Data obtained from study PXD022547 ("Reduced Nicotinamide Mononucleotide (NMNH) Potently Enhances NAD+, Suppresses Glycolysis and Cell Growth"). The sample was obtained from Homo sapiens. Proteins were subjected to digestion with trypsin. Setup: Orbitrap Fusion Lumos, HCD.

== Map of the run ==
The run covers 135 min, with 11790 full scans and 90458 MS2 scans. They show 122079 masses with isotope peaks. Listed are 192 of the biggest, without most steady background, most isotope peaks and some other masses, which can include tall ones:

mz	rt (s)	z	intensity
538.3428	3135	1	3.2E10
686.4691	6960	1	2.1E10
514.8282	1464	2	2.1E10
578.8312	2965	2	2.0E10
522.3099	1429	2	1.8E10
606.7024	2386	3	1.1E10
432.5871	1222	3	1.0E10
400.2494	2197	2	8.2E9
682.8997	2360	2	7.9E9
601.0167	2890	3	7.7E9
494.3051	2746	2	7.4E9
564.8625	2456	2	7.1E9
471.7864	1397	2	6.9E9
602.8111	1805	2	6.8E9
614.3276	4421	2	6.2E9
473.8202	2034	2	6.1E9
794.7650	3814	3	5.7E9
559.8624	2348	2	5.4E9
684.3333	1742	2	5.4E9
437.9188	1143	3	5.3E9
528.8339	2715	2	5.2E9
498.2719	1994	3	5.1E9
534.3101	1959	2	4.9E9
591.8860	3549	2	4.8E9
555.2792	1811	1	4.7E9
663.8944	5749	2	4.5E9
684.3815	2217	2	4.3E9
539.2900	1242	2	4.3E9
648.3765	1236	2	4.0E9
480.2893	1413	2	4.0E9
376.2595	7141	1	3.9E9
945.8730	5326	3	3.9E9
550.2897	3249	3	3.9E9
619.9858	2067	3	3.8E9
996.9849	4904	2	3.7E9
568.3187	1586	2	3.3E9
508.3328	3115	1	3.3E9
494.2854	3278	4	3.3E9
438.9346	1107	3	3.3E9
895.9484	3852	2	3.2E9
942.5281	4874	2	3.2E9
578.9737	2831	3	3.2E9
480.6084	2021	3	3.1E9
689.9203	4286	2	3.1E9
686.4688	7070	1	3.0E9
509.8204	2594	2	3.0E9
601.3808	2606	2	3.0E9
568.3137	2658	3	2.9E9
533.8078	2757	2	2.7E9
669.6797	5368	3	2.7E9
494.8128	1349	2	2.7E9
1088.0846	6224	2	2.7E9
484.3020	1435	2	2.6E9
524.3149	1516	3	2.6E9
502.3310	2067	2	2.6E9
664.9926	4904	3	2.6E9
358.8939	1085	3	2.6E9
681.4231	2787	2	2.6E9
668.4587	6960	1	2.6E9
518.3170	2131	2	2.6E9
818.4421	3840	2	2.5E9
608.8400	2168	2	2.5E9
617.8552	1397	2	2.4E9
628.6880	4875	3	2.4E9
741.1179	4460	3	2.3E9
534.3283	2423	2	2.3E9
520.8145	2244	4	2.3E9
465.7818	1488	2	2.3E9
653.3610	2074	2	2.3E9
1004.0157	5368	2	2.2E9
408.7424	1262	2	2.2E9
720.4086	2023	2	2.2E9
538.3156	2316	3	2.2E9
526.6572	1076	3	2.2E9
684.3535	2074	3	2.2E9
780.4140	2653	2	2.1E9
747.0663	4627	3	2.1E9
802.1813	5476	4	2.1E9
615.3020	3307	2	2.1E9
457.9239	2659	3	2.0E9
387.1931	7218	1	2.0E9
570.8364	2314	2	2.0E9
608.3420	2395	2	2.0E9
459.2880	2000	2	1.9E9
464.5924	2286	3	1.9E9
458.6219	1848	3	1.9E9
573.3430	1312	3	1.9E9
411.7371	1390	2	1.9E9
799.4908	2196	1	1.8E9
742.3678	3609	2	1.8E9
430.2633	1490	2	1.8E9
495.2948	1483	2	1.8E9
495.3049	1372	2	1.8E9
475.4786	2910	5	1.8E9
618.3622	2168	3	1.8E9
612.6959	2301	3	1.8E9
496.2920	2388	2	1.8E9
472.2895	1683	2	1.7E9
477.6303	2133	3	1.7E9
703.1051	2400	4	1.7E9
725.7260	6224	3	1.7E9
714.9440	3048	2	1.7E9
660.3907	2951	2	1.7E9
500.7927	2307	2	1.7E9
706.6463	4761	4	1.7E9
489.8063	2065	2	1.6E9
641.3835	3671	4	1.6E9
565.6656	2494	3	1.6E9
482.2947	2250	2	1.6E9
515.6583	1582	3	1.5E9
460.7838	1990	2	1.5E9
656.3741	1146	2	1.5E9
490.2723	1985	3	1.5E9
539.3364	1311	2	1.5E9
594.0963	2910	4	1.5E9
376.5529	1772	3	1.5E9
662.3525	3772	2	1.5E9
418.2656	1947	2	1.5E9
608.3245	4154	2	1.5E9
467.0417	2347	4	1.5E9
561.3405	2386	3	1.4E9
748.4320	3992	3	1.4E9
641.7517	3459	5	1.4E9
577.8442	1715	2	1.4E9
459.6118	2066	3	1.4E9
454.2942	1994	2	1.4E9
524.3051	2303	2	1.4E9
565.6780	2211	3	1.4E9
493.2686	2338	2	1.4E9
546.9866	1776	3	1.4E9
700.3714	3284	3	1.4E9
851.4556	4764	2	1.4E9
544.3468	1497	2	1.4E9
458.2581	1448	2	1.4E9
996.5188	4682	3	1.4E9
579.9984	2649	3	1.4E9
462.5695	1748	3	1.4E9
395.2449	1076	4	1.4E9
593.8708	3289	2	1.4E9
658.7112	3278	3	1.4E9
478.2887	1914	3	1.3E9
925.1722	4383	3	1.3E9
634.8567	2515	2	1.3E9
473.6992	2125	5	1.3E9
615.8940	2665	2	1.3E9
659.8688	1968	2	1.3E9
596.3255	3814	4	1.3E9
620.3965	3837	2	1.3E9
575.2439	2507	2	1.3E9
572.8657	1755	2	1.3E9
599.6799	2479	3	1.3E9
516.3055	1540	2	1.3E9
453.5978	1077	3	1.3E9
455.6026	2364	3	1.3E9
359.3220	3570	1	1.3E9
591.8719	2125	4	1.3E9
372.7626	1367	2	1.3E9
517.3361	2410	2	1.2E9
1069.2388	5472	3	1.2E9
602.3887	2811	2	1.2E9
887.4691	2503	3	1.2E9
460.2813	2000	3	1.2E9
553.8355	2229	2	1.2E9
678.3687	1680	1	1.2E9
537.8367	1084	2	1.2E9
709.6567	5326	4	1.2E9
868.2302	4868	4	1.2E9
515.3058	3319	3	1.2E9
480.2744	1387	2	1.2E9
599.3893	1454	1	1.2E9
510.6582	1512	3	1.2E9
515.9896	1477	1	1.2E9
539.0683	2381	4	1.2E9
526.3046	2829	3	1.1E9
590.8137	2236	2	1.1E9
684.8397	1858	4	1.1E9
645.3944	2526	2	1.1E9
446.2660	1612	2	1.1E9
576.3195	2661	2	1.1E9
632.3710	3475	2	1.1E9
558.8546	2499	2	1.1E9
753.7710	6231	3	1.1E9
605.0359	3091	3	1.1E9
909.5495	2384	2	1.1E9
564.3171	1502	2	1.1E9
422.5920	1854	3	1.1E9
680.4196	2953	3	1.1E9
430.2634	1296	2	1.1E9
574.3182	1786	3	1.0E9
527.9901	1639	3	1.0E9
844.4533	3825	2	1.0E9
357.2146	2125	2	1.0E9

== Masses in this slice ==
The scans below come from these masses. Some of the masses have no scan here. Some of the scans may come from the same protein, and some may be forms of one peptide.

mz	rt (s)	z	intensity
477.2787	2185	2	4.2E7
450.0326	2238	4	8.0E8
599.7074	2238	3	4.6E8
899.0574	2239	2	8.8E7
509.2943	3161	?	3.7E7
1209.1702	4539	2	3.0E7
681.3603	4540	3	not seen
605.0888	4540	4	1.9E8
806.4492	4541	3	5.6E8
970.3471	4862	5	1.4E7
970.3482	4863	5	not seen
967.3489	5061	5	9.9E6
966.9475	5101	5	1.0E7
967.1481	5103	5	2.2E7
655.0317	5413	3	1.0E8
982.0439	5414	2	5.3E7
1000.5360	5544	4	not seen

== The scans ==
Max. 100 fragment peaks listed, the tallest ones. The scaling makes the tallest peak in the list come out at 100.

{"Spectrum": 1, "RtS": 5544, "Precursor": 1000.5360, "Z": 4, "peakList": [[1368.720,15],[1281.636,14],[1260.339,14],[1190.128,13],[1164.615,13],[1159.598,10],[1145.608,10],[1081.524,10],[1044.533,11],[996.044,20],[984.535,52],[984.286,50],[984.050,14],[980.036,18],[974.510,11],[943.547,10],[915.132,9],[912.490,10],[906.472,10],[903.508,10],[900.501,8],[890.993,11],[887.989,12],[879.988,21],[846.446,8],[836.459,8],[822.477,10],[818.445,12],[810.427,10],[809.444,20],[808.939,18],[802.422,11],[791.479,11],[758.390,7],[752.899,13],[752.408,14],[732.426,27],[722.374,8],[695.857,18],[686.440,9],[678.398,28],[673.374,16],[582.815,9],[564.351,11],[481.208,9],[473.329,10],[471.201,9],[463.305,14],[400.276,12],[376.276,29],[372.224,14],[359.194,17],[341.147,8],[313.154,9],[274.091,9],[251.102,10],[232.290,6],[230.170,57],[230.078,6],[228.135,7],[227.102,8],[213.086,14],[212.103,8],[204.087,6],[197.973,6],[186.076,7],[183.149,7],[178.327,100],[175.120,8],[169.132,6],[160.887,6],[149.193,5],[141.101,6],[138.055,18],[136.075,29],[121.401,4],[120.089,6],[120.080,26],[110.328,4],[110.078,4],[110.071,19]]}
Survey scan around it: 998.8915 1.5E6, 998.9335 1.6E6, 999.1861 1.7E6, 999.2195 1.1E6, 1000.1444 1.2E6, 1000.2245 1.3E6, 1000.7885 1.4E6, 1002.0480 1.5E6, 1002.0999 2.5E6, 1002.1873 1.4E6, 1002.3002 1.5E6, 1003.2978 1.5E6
Identified fragments:
376.276	y1 +K(tmt)
463.305	y2 +S
564.351	y3 +T
678.398	y4 +N
791.479	y5 +I
887.989	y13(2+)
673.374	b4
802.422	b5 +E
1044.533	b7 +LE
1190.128	b16(2+)
120.080	F immonium
136.075	Y immonium
230.170	whole tag
ID: (tmt)-TLNDELEIIEGM(ox)K(tmt)FDRGYISPYFINTSK(tmt) isolated at M+2
Reliability: very likely

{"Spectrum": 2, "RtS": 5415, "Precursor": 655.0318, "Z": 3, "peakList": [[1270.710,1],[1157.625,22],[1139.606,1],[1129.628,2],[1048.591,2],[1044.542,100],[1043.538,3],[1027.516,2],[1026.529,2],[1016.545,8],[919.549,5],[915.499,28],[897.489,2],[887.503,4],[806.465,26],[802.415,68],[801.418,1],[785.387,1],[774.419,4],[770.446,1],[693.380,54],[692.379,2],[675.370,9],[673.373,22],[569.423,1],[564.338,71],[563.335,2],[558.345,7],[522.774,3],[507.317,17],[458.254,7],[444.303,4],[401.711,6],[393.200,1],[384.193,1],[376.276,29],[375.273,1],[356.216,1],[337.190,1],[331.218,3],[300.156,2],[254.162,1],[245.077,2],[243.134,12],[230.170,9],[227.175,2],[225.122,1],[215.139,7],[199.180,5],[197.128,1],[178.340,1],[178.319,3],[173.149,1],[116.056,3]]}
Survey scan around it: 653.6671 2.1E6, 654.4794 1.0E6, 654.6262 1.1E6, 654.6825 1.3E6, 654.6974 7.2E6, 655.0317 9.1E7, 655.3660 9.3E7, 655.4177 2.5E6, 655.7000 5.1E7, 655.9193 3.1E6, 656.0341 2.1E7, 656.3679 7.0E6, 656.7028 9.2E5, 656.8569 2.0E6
Identified fragments:
376.276	y1 +K(tmt)
507.317	y2 +M
254.162	y2(2+)
564.338	y3 +G
693.380	y4 +E
806.465	y5 +I
919.549	y6 +I
1048.591	y7 +E
331.218	b1 +(tmt)-T
444.303	b2 +L
558.345	b3 +N
673.373	b4 +D
802.415	b5 +E
915.499	b6 +L
1044.542	b7 +E
1157.625	b8 +I
1270.710	b9 +I
675.370	y4-18
785.387	b5-17
897.489	b6-18
1026.529	b7-18
1027.516	b7-17
1139.606	b8-18
774.419	a5
887.503	a6
1016.545	a7
1129.628	a8
199.180	int(II-28)
215.139	int(EL-28)
225.122	int(EL-18)
227.175	int(II)
243.134	int(EL)
245.077	int(DE)
300.156	int(IEG)
356.216	int(LEI)
230.170	whole tag
ID: (tmt)-TLNDELEIIEGMK(tmt)
Reliability: near certain

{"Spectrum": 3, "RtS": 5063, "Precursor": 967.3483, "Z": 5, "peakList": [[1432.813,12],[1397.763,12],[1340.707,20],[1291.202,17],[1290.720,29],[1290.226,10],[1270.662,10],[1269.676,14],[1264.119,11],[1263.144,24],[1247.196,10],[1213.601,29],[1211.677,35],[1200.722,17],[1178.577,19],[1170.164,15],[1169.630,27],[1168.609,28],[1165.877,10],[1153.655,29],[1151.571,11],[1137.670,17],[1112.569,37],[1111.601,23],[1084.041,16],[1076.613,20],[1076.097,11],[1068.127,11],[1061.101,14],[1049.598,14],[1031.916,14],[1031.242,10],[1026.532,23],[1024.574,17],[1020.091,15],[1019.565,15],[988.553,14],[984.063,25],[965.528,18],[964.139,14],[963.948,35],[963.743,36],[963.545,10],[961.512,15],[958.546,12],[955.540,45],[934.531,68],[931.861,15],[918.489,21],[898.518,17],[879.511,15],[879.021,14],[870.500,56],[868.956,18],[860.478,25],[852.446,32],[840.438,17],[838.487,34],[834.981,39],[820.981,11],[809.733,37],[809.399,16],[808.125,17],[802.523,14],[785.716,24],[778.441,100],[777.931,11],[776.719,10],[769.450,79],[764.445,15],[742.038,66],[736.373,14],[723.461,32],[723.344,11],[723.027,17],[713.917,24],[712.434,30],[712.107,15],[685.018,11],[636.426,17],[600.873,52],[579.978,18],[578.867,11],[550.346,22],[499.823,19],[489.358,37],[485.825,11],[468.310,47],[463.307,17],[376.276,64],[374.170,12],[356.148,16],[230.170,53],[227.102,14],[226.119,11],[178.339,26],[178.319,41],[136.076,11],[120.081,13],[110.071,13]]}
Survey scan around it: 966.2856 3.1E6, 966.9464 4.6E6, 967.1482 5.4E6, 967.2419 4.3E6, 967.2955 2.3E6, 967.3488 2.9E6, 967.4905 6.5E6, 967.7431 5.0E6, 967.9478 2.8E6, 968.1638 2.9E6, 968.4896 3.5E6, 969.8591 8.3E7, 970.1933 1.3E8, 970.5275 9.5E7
Identified fragments:
376.276	y1 +K(tmt)
468.310	y4(2+) +AMK(tmt)
1137.670	y6 +SD
712.107	y13(3+)
1153.655	y15(2+) +GD
769.450	y15(3+)
1290.226	y18(2+) +SAN(deam)
860.478	y18(3+)
931.861	y20(3+) +TI
1432.813	y21(2+) +A
955.540	y21(3+)
988.553	y22(3+) +V
1031.242	y23(3+) +Q
802.523	b3 +(tmt)-QSK(tmt)
499.823	b5(2+) +PV
550.346	b6(2+) +T
1200.722	b7 +T
600.873	b7(2+)
713.917	b9(2+) +PE
778.441	b10(2+) +E
834.981	b11(2+) +I
870.500	b12(2+) +A
934.531	b13(2+) +Q
984.063	b14(2+) +V
1170.164	b18(2+)
1061.101	b16-18(2+)
1340.707	b22-17(2+)
963.545	prec-17(5+)
356.148	int(PEE)
230.170	whole tag
963.743	prec-17(5+) M+1
963.948	prec-17(5+) M+2
1290.720	y18(2+) M+1
ID: (tmt)-QSK(tmt)PVTTPEEIAQVATISAN(deam)GDK(tmt)EIGNIISDAMK(tmt)K(tmt) isolated at M+2
Reliability: likely
Not ruled out: (tmt)-QSK(tmt)PVTTPEEIAQVATISANGDK(tmt)EIGN(deam)IISDAMK(tmt)K(tmt) isolated at M+2 [long shot]

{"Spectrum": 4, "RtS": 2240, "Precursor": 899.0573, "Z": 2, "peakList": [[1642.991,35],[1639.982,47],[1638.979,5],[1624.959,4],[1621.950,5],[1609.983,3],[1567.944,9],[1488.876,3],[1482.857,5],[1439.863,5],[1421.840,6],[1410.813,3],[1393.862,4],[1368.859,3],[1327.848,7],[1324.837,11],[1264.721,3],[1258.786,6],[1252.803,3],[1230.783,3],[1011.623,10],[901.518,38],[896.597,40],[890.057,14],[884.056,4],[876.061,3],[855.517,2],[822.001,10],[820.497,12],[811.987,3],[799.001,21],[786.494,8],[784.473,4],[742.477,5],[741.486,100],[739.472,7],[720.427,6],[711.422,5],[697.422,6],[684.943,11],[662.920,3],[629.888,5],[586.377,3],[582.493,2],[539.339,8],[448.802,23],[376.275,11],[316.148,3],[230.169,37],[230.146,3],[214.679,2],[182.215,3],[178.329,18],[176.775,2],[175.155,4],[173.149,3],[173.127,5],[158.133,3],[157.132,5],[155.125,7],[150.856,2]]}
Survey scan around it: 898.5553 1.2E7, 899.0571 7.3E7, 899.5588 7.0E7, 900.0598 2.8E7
Identified fragments:
376.275	y1 +K(tmt)
539.339	y2 +Y
896.597	y3 +K(tmt)
1011.623	y4 +D
684.943	y5(2+) +K(tmt)
741.486	y6(2+) +L
799.001	y7(2+) +D
316.148	b3 +SID
786.494	b5 +LK(tmt)
901.518	b6 +D
1258.786	b7 +K(tmt)
629.888	b7(2+)
1421.840	b8 +Y
711.422	b8(2+)
173.127	a2
1230.783	a7
890.057	prec-18(2+)
586.377	int(DLK(tmt))
230.169	whole tag
ID: SIDLK(tmt)DK(tmt)YK(tmt)
Reliability: near certain

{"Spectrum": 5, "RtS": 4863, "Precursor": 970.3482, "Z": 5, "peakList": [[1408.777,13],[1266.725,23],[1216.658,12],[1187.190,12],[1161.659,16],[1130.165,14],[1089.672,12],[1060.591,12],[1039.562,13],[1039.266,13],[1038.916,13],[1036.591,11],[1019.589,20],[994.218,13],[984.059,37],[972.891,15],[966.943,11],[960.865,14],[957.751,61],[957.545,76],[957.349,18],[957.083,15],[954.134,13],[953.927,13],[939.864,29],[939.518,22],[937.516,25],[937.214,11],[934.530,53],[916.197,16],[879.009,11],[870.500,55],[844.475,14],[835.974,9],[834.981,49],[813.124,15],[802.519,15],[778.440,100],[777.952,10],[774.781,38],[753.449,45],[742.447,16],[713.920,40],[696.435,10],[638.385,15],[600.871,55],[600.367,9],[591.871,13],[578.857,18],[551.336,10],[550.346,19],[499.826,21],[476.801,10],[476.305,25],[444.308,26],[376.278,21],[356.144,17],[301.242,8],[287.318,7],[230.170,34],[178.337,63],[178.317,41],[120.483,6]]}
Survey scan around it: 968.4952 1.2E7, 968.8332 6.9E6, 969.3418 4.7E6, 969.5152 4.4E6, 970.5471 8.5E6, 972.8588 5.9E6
Identified fragments:
376.278	y1 +K(tmt)
476.305	y4(2+) +AM(ox)K(tmt)
1161.659	y15(2+)
774.781	y15(3+)
813.124	y16(3+) +N(deam)
960.865	y21(3+)
1036.591	y23(3+) +QV
802.519	b3 +(tmt)-QSK(tmt)
499.826	b5(2+) +PV
550.346	b6(2+) +T
600.871	b7(2+) +T
713.920	b9(2+) +PE
778.440	b10(2+) +E
834.981	b11(2+) +I
870.500	b12(2+) +A
934.530	b13(2+) +Q
984.059	b14(2+) +V
1019.589	b15(2+) +A
444.308	y4-64(2+)
1089.672	y6-64
591.871	b7-18(2+)
957.349	prec-64(5+)
356.144	int(PEE)
230.170	whole tag
957.545	prec-64(5+) M+1
957.751	prec-64(5+) M+2
ID: (tmt)-QSK(tmt)PVTTPEEIAQVATISAN(deam)GDK(tmt)EIGNIISDAM(ox)K(tmt)K(tmt) isolated at M+1
Reliability: likely
Not ruled out: (tmt)-QSK(tmt)PVTTPEEIAQVATISANGDK(tmt)EIGN(deam)IISDAM(ox)K(tmt)K(tmt) isolated at M+1 [long shot]

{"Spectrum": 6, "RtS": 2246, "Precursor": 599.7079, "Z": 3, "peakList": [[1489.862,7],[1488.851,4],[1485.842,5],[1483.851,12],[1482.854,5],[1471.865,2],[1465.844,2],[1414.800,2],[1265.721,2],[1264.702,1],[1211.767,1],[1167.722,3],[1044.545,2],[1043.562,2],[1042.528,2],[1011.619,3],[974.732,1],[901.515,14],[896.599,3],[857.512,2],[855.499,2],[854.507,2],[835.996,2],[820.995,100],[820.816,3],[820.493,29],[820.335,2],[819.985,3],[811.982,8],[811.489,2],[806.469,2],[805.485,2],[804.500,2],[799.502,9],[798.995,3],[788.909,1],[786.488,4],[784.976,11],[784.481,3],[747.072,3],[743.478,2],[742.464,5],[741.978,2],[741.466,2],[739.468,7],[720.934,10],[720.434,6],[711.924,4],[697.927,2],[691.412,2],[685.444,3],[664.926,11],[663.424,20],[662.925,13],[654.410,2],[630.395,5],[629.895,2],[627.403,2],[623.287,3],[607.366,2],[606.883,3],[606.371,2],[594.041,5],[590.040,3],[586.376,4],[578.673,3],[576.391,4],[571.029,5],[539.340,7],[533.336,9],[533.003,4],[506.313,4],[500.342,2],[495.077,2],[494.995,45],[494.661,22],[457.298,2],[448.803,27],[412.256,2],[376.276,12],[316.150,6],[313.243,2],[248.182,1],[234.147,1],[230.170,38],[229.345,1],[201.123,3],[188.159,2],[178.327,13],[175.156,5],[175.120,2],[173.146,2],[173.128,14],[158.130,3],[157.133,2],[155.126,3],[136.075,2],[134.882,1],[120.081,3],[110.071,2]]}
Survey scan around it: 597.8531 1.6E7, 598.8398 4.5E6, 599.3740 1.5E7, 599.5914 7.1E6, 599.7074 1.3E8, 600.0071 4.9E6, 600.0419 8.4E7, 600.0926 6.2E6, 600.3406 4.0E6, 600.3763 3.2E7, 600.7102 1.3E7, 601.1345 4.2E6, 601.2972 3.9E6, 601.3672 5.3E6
Same neutral mass as scan 4, at another charge and at about the same time. Recurring here: scan 4's b5, b6, b7(2+), y1, y2, y3, y4 and y7(2+).
Identified fragments:
376.276	y1 +K(tmt)
539.340	y2 +Y
896.599	y3 +K(tmt)
448.803	y3(2+)
1011.619	y4 +D
506.313	y4(2+)
494.661	y6(3+) +LK(tmt)
798.995	y7(2+) +D
533.003	y7(3+)
201.123	b2 +SI
316.150	b3 +D
786.488	b5 +LK(tmt)
901.515	b6 +D
629.895	b7(2+) +K(tmt)
173.128	a2
594.041	prec-17(3+)
136.075	Y immonium
230.170	whole tag
ID: SIDLK(tmt)DK(tmt)YK(tmt)
Reliability: near certain

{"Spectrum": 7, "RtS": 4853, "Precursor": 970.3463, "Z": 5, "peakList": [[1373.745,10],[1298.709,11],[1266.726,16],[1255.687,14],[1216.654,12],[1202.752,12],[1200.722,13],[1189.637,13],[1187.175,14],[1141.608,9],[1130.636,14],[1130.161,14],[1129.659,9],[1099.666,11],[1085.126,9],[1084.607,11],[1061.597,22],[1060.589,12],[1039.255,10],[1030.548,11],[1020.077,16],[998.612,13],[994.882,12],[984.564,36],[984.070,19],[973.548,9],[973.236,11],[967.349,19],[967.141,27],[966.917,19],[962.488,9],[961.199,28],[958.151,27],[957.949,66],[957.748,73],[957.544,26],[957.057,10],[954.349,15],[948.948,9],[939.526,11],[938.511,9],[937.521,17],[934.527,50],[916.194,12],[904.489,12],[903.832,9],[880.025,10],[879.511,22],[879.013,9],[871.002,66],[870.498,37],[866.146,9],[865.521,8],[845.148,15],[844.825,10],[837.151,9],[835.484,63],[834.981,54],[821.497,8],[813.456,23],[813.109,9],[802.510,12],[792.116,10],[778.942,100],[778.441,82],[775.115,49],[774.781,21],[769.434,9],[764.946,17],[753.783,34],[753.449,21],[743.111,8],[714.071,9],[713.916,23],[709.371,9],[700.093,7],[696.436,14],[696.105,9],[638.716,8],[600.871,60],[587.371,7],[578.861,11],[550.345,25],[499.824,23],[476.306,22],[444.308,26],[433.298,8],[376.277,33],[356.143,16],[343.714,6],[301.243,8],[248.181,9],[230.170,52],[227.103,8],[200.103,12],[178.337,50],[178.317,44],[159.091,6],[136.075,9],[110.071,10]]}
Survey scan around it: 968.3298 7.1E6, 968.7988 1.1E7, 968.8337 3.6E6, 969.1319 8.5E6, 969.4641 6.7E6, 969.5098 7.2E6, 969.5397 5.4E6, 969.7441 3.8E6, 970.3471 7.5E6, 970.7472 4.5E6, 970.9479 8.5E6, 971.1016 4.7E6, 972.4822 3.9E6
Identified fragments:
376.277	y1 +K(tmt)
476.306	y4(2+) +AM(ox)K(tmt)
1266.726	y7 +ISD
774.781	y15(3+)
813.109	y16(3+) +N(deam)
802.510	b3 +(tmt)-QSK(tmt)
499.824	b5(2+) +PV
1099.666	b6 +T
550.345	b6(2+)
1200.722	b7 +T
600.871	b7(2+)
713.916	b9(2+) +PE
778.441	b10(2+) +E
834.981	b11(2+) +I
870.498	b12(2+) +A
934.527	b13(2+) +Q
984.070	b14(2+) +V
444.308	y4-64(2+)
1202.752	y7-64
769.434	b10-18(2+)
1061.597	b16-17(2+)
356.143	int(PEE)
230.170	whole tag
775.115	y15(3+) M+1
778.942	b10(2+) M+1
835.484	b11(2+) M+1
871.002	b12(2+) M+1
984.564	b14(2+) M+1
ID: (tmt)-QSK(tmt)PVTTPEEIAQVATISAN(deam)GDK(tmt)EIGNIISDAM(ox)K(tmt)K(tmt) isolated at M+1
Reliability: likely
Not ruled out: (tmt)-QSK(tmt)PVTTPEEIAQVATISANGDK(tmt)EIGN(deam)IISDAM(ox)K(tmt)K(tmt) isolated at M+1 [long shot]

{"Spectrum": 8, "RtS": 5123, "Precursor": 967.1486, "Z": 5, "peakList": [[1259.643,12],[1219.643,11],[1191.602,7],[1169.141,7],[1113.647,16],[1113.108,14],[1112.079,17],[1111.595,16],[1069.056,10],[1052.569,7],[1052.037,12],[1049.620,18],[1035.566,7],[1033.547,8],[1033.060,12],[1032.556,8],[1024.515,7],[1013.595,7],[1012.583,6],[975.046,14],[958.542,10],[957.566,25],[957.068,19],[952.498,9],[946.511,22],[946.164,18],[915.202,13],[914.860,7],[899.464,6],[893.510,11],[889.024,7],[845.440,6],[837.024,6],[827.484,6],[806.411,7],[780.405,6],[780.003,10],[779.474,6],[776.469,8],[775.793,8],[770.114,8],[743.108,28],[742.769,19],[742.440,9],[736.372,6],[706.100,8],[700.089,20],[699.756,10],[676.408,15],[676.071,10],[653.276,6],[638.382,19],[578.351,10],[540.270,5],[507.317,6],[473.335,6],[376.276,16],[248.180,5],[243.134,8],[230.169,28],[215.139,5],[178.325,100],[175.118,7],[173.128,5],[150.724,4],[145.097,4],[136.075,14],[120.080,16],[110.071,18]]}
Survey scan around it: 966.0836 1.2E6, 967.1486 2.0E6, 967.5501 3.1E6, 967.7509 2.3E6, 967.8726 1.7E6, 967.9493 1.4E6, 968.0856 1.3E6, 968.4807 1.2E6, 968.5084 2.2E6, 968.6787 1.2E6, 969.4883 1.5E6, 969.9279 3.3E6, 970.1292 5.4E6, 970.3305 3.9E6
Identified fragments:
376.276	y1 +K(tmt)
507.317	y2 +M
578.351	y3 +A
780.405	y5 +SD
893.510	y6 +I
889.024	y12(2+)
975.046	y14(2+) +GD
1032.556	y15(2+) +N(deam)
1111.595	y17(2+) +SA
957.068	b11(2+)
638.382	b11(3+)
1013.595	b12(2+) +I
676.071	b12(3+)
699.756	b13(3+) +A
742.440	b14(3+) +Q
540.270	int(PEEIA)
230.169	whole tag
676.408	b12(3+) M+1
700.089	b13(3+) M+1
742.769	b14(3+) M+1
743.108	b14(3+) M+2
957.566	b11(2+) M+1
1033.060	y15(2+) M+1
ID: (tmt)-K(tmt)QSK(tmt)PVTTPEEIAQVATISAN(deam)GDK(tmt)EIGNIISDAMK(tmt) isolated at M+1
Reliability: likely
Not ruled out: (tmt)-K(tmt)Q(deam)SK(tmt)PVTTPEEIAQVATISANGDK(tmt)EIGNIISDAMK(tmt) isolated at M+1 [long shot]

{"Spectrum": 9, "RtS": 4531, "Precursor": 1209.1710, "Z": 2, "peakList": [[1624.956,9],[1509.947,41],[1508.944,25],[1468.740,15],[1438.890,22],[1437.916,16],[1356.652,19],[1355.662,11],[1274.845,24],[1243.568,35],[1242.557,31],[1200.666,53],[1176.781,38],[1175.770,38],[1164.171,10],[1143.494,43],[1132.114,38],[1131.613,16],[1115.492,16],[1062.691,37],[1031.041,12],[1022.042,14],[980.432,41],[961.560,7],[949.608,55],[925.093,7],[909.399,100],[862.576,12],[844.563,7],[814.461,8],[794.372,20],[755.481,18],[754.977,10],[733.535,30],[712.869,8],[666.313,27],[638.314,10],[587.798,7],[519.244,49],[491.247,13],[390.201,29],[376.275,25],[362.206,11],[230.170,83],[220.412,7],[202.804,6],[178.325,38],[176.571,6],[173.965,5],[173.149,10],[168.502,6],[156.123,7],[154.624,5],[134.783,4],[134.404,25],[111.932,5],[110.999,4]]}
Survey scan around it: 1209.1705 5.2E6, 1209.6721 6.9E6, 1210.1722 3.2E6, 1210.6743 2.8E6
Identified fragments:
376.275	y1 +K(tmt)
733.535	y2 +K(tmt)
862.576	y3 +E
949.608	y4 +S
1062.691	y5 +L
1175.770	y6 +L
1274.845	y7 +V
1437.916	y8 +Y
1508.944	y9 +A
754.977	y9(2+)
390.201	b1 +(tmt)-C(cam)
519.244	b2 +E
666.313	b3 +F
794.372	b4 +Q
909.399	b5 +D
980.432	b6 +A
1143.494	b7 +Y
1242.557	b8 +V
1355.662	b9 +L
1468.740	b10 +L
844.563	y3-18
362.206	a1
491.247	a2
638.314	a3
1200.666	prec-17(2+)
230.170	whole tag
1176.781	y6 M+1
1243.568	b8 M+1
1509.947	y9 M+1
ID: (tmt)-C(cam)EFQDAYVLLSEK(tmt)K(tmt)
Reliability: near certain

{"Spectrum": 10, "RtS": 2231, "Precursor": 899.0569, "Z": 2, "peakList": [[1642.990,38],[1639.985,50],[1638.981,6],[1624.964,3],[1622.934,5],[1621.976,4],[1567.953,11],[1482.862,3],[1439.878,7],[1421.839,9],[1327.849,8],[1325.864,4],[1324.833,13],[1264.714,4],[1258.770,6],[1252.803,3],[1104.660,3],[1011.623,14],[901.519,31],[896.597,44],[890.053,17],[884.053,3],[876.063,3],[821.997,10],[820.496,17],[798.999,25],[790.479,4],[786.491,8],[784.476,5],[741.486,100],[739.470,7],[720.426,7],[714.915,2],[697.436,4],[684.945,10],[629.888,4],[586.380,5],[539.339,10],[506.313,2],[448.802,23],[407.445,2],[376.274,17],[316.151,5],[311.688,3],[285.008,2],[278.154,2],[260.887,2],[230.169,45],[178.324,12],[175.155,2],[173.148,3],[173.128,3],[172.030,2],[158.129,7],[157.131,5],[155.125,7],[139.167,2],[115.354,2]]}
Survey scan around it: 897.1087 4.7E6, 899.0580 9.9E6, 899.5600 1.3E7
The same precursor as scan 4 and at about the same time. The peaks in common include that scan's b8, y1, y2, y3, y4, y5(2+), y6(2+) and y7(2+).
Identified fragments:
376.274	y1 +K(tmt)
539.339	y2 +Y
896.597	y3 +K(tmt)
1011.623	y4 +D
506.313	y4(2+)
684.945	y5(2+) +K(tmt)
741.486	y6(2+) +L
798.999	y7(2+) +D
316.151	b3 +SID
786.491	b5 +LK(tmt)
901.519	b6 +D
1258.770	b7 +K(tmt)
629.888	b7(2+)
1421.839	b8 +Y
790.479	y7-17(2+)
173.128	a2
890.053	prec-18(2+)
586.380	int(DLK(tmt))
230.169	whole tag
ID: SIDLK(tmt)DK(tmt)YK(tmt)
Reliability: near certain

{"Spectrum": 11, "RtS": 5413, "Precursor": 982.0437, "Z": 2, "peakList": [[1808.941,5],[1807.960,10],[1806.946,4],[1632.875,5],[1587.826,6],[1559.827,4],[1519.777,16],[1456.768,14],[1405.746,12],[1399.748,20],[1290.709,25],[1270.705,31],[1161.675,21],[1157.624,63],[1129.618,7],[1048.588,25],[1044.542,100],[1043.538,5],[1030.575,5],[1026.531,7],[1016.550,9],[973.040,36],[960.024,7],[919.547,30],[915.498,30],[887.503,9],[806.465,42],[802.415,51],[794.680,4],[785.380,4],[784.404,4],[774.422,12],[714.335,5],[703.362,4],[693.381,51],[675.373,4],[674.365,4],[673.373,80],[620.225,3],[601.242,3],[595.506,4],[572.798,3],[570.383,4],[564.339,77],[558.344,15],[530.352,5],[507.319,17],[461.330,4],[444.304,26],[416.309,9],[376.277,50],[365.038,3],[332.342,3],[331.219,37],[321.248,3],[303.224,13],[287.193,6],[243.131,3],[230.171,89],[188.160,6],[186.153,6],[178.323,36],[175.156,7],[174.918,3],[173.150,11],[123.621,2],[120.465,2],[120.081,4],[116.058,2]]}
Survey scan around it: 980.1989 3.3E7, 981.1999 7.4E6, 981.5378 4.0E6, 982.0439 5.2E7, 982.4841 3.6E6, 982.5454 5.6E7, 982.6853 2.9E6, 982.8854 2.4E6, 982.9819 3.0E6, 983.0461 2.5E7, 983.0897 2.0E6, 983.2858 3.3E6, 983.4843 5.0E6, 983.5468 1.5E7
The same neutral mass as scan 2, at another charge and at about the same time. Recurring here: that scan's b9, y1, y2, y3, y4, y5, y6 and y7.
Identified fragments:
376.277	y1 +K(tmt)
507.319	y2 +M
564.339	y3 +G
693.381	y4 +E
806.465	y5 +I
919.547	y6 +I
1048.588	y7 +E
1161.675	y8 +L
1290.709	y9 +E
1405.746	y10 +D
1519.777	y11 +N
1632.875	y12 +L
331.219	b1 +(tmt)-T
444.304	b2 +L
558.344	b3 +N
673.373	b4 +D
802.415	b5 +E
915.498	b6 +L
1044.542	b7 +E
1157.624	b8 +I
1270.705	b9 +I
1399.748	b10 +E
1456.768	b11 +G
1587.826	b12 +M
675.373	y4-18
1030.575	y7-18
784.404	b5-18
785.380	b5-17
1026.531	b7-18
303.224	a1
416.309	a2
530.352	a3
774.422	a5
887.503	a6
1016.550	a7
1559.827	a12
973.040	prec-18(2+)
230.171	whole tag
ID: (tmt)-TLNDELEIIEGMK(tmt)
Reliability: near certain

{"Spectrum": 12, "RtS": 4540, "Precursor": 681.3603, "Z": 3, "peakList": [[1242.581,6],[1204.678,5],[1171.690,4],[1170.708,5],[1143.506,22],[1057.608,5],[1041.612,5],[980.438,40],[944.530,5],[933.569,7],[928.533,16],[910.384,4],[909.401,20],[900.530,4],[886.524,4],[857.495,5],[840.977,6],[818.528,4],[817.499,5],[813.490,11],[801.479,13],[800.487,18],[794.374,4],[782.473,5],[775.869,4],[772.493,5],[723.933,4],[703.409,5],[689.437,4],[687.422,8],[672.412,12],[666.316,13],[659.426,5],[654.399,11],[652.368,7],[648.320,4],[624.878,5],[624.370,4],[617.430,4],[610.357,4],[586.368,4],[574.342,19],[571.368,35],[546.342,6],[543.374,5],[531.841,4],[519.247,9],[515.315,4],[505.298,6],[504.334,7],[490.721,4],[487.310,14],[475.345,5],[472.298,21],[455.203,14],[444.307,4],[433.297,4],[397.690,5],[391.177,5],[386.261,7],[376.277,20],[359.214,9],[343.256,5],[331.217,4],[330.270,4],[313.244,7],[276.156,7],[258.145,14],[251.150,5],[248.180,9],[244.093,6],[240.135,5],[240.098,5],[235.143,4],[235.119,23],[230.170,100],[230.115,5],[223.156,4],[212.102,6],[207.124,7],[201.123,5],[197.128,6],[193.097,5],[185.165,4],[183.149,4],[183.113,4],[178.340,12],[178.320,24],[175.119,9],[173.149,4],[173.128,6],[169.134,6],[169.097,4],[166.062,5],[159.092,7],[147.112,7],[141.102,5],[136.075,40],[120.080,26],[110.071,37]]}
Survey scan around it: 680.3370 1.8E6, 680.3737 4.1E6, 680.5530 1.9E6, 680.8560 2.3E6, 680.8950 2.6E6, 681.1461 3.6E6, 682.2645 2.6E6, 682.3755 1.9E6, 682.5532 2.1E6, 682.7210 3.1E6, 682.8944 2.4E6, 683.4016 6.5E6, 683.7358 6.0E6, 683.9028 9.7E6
Relative to scan 9, the neutral mass is about 375.27 Da lighter. Recurring here: that scan's b2, b3, b4, b5, b6, b7, b8 and y1. Moved by the same mass: that scan's y3 to 487.310 (y2 here), y4 to 574.342 (y3 here), y5 to 687.422 (y4 here).
Identified fragments:
376.277	y1 +K(tmt)
487.310	y2 +E(-h2o)
574.342	y3 +S
687.422	y4 +L
519.247	b2 +(tmt)-C(cam)E
666.316	b3 +F
794.374	b4 +Q
909.401	b5 +D
980.438	b6 +A
1143.506	b7 +Y
1242.581	b8 +V
120.080	F immonium
136.075	Y immonium
230.170	whole tag
ID: (tmt)-C(cam)EFQDAYVLLSE(-h2o)K(tmt)
Reliability: likely
Not ruled out: (tmt)-C(cam)EFQDAYVLLS(-h2o)EK(tmt) [long shot]
Localization is not certain.

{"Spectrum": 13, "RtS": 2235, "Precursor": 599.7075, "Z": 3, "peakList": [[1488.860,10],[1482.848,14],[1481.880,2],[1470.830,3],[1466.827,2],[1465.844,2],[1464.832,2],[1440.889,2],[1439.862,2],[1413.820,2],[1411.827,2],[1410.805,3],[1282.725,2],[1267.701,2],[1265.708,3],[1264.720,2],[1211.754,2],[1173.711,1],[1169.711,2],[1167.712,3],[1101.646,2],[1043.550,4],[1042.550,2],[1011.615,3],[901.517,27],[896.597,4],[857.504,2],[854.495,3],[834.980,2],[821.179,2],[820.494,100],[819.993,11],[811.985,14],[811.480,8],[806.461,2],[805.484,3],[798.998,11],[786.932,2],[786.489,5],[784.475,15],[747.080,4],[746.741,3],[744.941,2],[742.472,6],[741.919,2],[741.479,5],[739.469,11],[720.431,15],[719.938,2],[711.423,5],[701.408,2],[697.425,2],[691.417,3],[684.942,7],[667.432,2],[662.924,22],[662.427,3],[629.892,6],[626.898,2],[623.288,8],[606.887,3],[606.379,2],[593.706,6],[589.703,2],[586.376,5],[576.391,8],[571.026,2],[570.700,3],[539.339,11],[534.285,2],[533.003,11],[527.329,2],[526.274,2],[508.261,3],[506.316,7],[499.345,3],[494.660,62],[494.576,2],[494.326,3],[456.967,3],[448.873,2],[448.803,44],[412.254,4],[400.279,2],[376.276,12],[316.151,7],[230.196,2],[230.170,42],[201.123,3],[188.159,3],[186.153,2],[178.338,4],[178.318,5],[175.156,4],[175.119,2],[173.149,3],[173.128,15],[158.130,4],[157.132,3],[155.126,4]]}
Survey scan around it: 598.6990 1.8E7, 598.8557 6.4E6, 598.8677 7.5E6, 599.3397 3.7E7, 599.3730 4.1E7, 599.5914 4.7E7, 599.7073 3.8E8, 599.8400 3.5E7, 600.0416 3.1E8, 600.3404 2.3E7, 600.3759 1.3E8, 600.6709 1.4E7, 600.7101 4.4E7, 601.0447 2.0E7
The same neutral mass as scan 4, at another charge and at about the same time. Shared peaks include that scan's b8(2+), y1, y2, y3, y4, y5(2+), y6(2+) and y7(2+).
Identified fragments:
376.276	y1 +K(tmt)
539.339	y2 +Y
896.597	y3 +K(tmt)
448.803	y3(2+)
1011.615	y4 +D
506.316	y4(2+)
684.942	y5(2+) +K(tmt)
741.479	y6(2+) +L
494.660	y6(3+)
798.998	y7(2+) +D
533.003	y7(3+)
570.700	y8(3+) +I
201.123	b2 +SI
316.151	b3 +D
786.489	b5 +LK(tmt)
901.517	b6 +D
629.892	b7(2+) +K(tmt)
711.423	b8(2+) +Y
173.128	a2
593.706	prec-18(3+)
586.376	int(DLK(tmt))
701.408	int(DLK(tmt)D)
230.170	whole tag
ID: SIDLK(tmt)DK(tmt)YK(tmt)
Reliability: near certain

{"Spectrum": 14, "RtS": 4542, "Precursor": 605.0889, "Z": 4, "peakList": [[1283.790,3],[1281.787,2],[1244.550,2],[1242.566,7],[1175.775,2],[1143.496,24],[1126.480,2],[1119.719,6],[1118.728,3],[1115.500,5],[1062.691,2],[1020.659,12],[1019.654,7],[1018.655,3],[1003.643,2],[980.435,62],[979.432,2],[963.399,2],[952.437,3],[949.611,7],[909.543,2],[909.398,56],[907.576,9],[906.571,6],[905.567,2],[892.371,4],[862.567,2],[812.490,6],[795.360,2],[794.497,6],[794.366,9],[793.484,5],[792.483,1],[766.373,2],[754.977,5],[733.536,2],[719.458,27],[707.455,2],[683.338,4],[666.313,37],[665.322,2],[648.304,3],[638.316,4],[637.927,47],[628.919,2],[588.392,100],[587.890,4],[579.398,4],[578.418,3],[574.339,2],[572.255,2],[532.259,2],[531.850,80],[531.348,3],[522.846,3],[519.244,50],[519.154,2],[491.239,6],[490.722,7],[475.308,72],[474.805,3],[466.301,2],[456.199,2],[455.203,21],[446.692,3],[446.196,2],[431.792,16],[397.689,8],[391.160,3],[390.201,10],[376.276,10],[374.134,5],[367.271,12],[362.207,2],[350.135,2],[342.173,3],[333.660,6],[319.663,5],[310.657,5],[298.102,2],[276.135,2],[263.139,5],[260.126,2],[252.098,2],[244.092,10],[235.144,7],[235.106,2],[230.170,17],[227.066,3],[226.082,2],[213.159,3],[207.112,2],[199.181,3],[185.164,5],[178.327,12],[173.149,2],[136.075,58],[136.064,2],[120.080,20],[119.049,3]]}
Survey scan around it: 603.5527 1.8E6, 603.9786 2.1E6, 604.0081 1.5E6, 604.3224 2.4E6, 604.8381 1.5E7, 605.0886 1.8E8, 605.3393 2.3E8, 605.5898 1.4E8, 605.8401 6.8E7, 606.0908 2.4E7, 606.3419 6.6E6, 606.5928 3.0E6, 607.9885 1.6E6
The same neutral mass as scan 9, at another charge and at about the same time. Recurring here: scan 9's b7, b8, y1, y2, y4, y5, y6 and y9(2+).
Identified fragments:
376.276	y1 +K(tmt)
733.536	y2 +K(tmt)
367.271	y2(2+)
431.792	y3(2+) +E
949.611	y4 +S
475.308	y4(2+)
1062.691	y5 +L
531.850	y5(2+)
1175.775	y6 +L
588.392	y6(2+)
637.927	y7(2+) +V
719.458	y8(2+) +Y
754.977	y9(2+) +A
812.490	y10(2+) +D
390.201	b1 +(tmt)-C(cam)
519.244	b2 +E
666.313	b3 +F
794.366	b4 +Q
909.398	b5 +D
980.435	b6 +A
1143.496	b7 +Y
1242.566	b8 +V
466.301	y4-18(2+)
522.846	y5-18(2+)
628.919	y7-18(2+)
648.304	b3-18
892.371	b5-17
1126.480	b7-17
362.207	a1
638.316	a3
766.373	a4
952.437	a6
1115.500	a7
185.164	int(VL-28)
207.112	int(AY-28)
213.159	int(VL)
235.106	int(AY)
235.144	int(YV-28)
244.092	int(QD)
263.139	int(YV)
276.135	int(FQ)
350.135	int(DAY)
391.160	int(FQD)
574.339	int(SEK(tmt))
120.080	F immonium
136.075	Y immonium
230.170	whole tag
ID: (tmt)-C(cam)EFQDAYVLLSEK(tmt)K(tmt)
Reliability: near certain

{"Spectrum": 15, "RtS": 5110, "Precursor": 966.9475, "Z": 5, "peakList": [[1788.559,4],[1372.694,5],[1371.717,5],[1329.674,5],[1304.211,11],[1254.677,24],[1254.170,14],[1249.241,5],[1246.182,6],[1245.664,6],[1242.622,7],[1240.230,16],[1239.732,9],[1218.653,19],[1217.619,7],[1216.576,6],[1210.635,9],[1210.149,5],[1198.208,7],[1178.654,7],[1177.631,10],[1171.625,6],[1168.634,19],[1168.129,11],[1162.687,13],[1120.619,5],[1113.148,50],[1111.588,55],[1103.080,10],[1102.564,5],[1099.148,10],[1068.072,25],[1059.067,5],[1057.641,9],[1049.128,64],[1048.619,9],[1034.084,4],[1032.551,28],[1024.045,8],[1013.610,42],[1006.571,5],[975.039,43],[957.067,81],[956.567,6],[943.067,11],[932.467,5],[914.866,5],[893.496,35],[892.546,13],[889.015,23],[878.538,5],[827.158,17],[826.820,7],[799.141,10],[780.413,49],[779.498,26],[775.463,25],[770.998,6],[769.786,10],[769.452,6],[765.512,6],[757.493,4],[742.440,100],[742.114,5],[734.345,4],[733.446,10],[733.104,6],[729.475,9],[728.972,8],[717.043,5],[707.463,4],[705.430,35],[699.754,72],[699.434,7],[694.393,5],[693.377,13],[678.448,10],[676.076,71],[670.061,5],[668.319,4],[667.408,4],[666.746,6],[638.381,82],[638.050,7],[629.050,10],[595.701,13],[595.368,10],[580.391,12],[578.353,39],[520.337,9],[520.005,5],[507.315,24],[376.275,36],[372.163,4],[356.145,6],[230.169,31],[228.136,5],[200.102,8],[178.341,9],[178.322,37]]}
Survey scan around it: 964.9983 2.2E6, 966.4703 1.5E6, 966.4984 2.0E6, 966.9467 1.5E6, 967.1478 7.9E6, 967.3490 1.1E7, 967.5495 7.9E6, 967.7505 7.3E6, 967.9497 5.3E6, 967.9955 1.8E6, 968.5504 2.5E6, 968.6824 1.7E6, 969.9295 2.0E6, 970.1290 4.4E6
Identified fragments:
376.275	y1 +K(tmt)
507.315	y2 +M
578.353	y3 +A
693.377	y4 +D
780.413	y5 +S
893.496	y6 +I
1006.571	y7 +I
1120.619	y8 +N
889.015	y12(2+)
975.039	y14(2+) +GD
1032.551	y15(2+) +N(deam)
1068.072	y16(2+) +A
1111.588	y17(2+) +S
1168.129	y18(2+) +I
1218.653	y19(2+) +T
1254.170	y20(2+) +A
580.391	b4(2+)
678.448	b6(2+) +PV
728.972	b7(2+) +T
779.498	b8(2+) +T
520.005	b8(3+)
892.546	b10(2+) +PE
595.368	b10(3+)
957.067	b11(2+) +E
638.381	b11(3+)
1013.610	b12(2+) +I
676.076	b12(3+)
1049.128	b13(2+) +A
699.754	b13(3+)
1113.148	b14(2+) +Q
742.440	b14(3+)
1162.687	b15(2+) +V
775.463	b15(3+)
1198.208	b16(2+) +A
799.141	b16(3+)
1024.045	y15-17(2+)
1059.067	y16-18(2+)
1103.080	y17-17(2+)
1210.149	y19-17(2+)
1245.664	y20-17(2+)
1239.732	b17-18(2+)
1240.230	b17-17(2+)
200.102	int(AQ)
228.136	int(QV)
356.145	int(PEE)
668.319	int(PEEIAQ)
230.169	whole tag
520.337	b8(3+) M+1
595.701	b10(3+) M+1
729.475	b7(2+) M+1
1168.634	y18(2+) M+1
1254.677	y20(2+) M+1
ID: (tmt)-K(tmt)QSK(tmt)PVTTPEEIAQVATISAN(deam)GDK(tmt)EIGNIISDAMK(tmt)
Reliability: near certain

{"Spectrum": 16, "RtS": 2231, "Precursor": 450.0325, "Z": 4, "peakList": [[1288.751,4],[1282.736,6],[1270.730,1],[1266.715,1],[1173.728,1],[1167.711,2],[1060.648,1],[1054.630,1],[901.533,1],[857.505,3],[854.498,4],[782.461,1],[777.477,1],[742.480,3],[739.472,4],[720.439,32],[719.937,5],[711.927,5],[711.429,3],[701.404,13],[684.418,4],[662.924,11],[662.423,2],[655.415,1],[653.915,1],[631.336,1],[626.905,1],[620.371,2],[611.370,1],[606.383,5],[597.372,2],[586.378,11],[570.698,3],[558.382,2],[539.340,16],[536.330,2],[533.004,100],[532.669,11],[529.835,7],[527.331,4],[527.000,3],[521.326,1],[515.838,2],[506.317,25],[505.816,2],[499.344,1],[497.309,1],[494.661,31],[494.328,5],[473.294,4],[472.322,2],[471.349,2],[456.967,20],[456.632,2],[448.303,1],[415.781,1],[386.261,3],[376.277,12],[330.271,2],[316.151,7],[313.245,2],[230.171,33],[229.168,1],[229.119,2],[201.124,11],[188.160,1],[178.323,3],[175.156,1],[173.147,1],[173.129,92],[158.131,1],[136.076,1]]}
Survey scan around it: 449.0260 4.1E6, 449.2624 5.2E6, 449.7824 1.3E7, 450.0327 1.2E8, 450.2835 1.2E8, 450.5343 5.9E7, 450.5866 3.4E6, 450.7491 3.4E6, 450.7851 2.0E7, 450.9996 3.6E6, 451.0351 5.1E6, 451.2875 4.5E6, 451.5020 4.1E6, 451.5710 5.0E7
Same neutral mass as scan 13, in a different charge state and at about the same time. The peaks in common include scan 13's b3, b8(2+), y1, y2, y4(2+), y6(3+), y7(3+) and y8(3+).
Identified fragments:
376.277	y1 +K(tmt)
539.340	y2 +Y
506.317	y4(2+) +DK(tmt)
456.967	y5(3+) +K(tmt)
494.661	y6(3+) +L
533.004	y7(3+) +D
570.698	y8(3+) +I
201.124	b2 +SI
316.151	b3 +D
711.429	b8(2+)
521.326	y2-18
497.309	y4-18(2+)
173.129	a2
229.119	int(ID)
471.349	int(LK(tmt))
473.294	int(K(tmt)D)
586.378	int(DLK(tmt))
701.404	int(DLK(tmt)D)
136.076	Y immonium
230.171	whole tag
711.927	b8(2+) M+1
ID: SIDLK(tmt)DK(tmt)YK(tmt)
Reliability: near certain

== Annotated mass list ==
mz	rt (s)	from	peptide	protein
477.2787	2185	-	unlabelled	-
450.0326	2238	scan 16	SIDLK(tmt)DK(tmt)YK(tmt)	HSPD1
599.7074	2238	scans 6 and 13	SIDLK(tmt)DK(tmt)YK(tmt)	HSPD1
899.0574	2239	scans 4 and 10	SIDLK(tmt)DK(tmt)YK(tmt)	HSPD1
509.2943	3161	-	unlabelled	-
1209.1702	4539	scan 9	(tmt)-C(cam)EFQDAYVLLSEK(tmt)K(tmt)	HSPD1
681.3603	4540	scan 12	(tmt)-C(cam)EFQDAYVLLSE(-h2o)K(tmt) (site uncertain)	HSPD1
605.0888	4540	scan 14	(tmt)-C(cam)EFQDAYVLLSEK(tmt)K(tmt)	HSPD1
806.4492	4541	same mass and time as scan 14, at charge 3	(tmt)-C(cam)EFQDAYVLLSEK(tmt)K(tmt)	HSPD1
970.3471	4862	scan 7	(tmt)-QSK(tmt)PVTTPEEIAQVATISAN(deam)GDK(tmt)EIGNIISDAM(ox)K(tmt)K(tmt) isolated at M+1 (uncertain)	HSPD1
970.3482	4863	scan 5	(tmt)-QSK(tmt)PVTTPEEIAQVATISAN(deam)GDK(tmt)EIGNIISDAM(ox)K(tmt)K(tmt) isolated at M+1 (uncertain)	HSPD1
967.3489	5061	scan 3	(tmt)-QSK(tmt)PVTTPEEIAQVATISAN(deam)GDK(tmt)EIGNIISDAMK(tmt)K(tmt) isolated at M+2 (uncertain)	HSPD1
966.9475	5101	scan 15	(tmt)-K(tmt)QSK(tmt)PVTTPEEIAQVATISAN(deam)GDK(tmt)EIGNIISDAMK(tmt)	HSPD1
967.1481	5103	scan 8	(tmt)-K(tmt)QSK(tmt)PVTTPEEIAQVATISAN(deam)GDK(tmt)EIGNIISDAMK(tmt) isolated at M+1 (uncertain)	HSPD1
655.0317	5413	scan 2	(tmt)-TLNDELEIIEGMK(tmt)	HSPD1
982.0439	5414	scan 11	(tmt)-TLNDELEIIEGMK(tmt)	HSPD1
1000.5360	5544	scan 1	(tmt)-TLNDELEIIEGM(ox)K(tmt)FDRGYISPYFINTSK(tmt) isolated at M+2	HSPD1

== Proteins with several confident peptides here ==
- Scans 1, 2, 3, 4, 5, 6, 7, 8, 9, 10, 11, 12, 13, 14, 15 and 16: 7 peptides of 60 kDa heat shock protein, mitochondrial (HSPD1, P10809). These scans cover residues 83-91, 157-192, 206-233 and 237-250 of its 573 residues.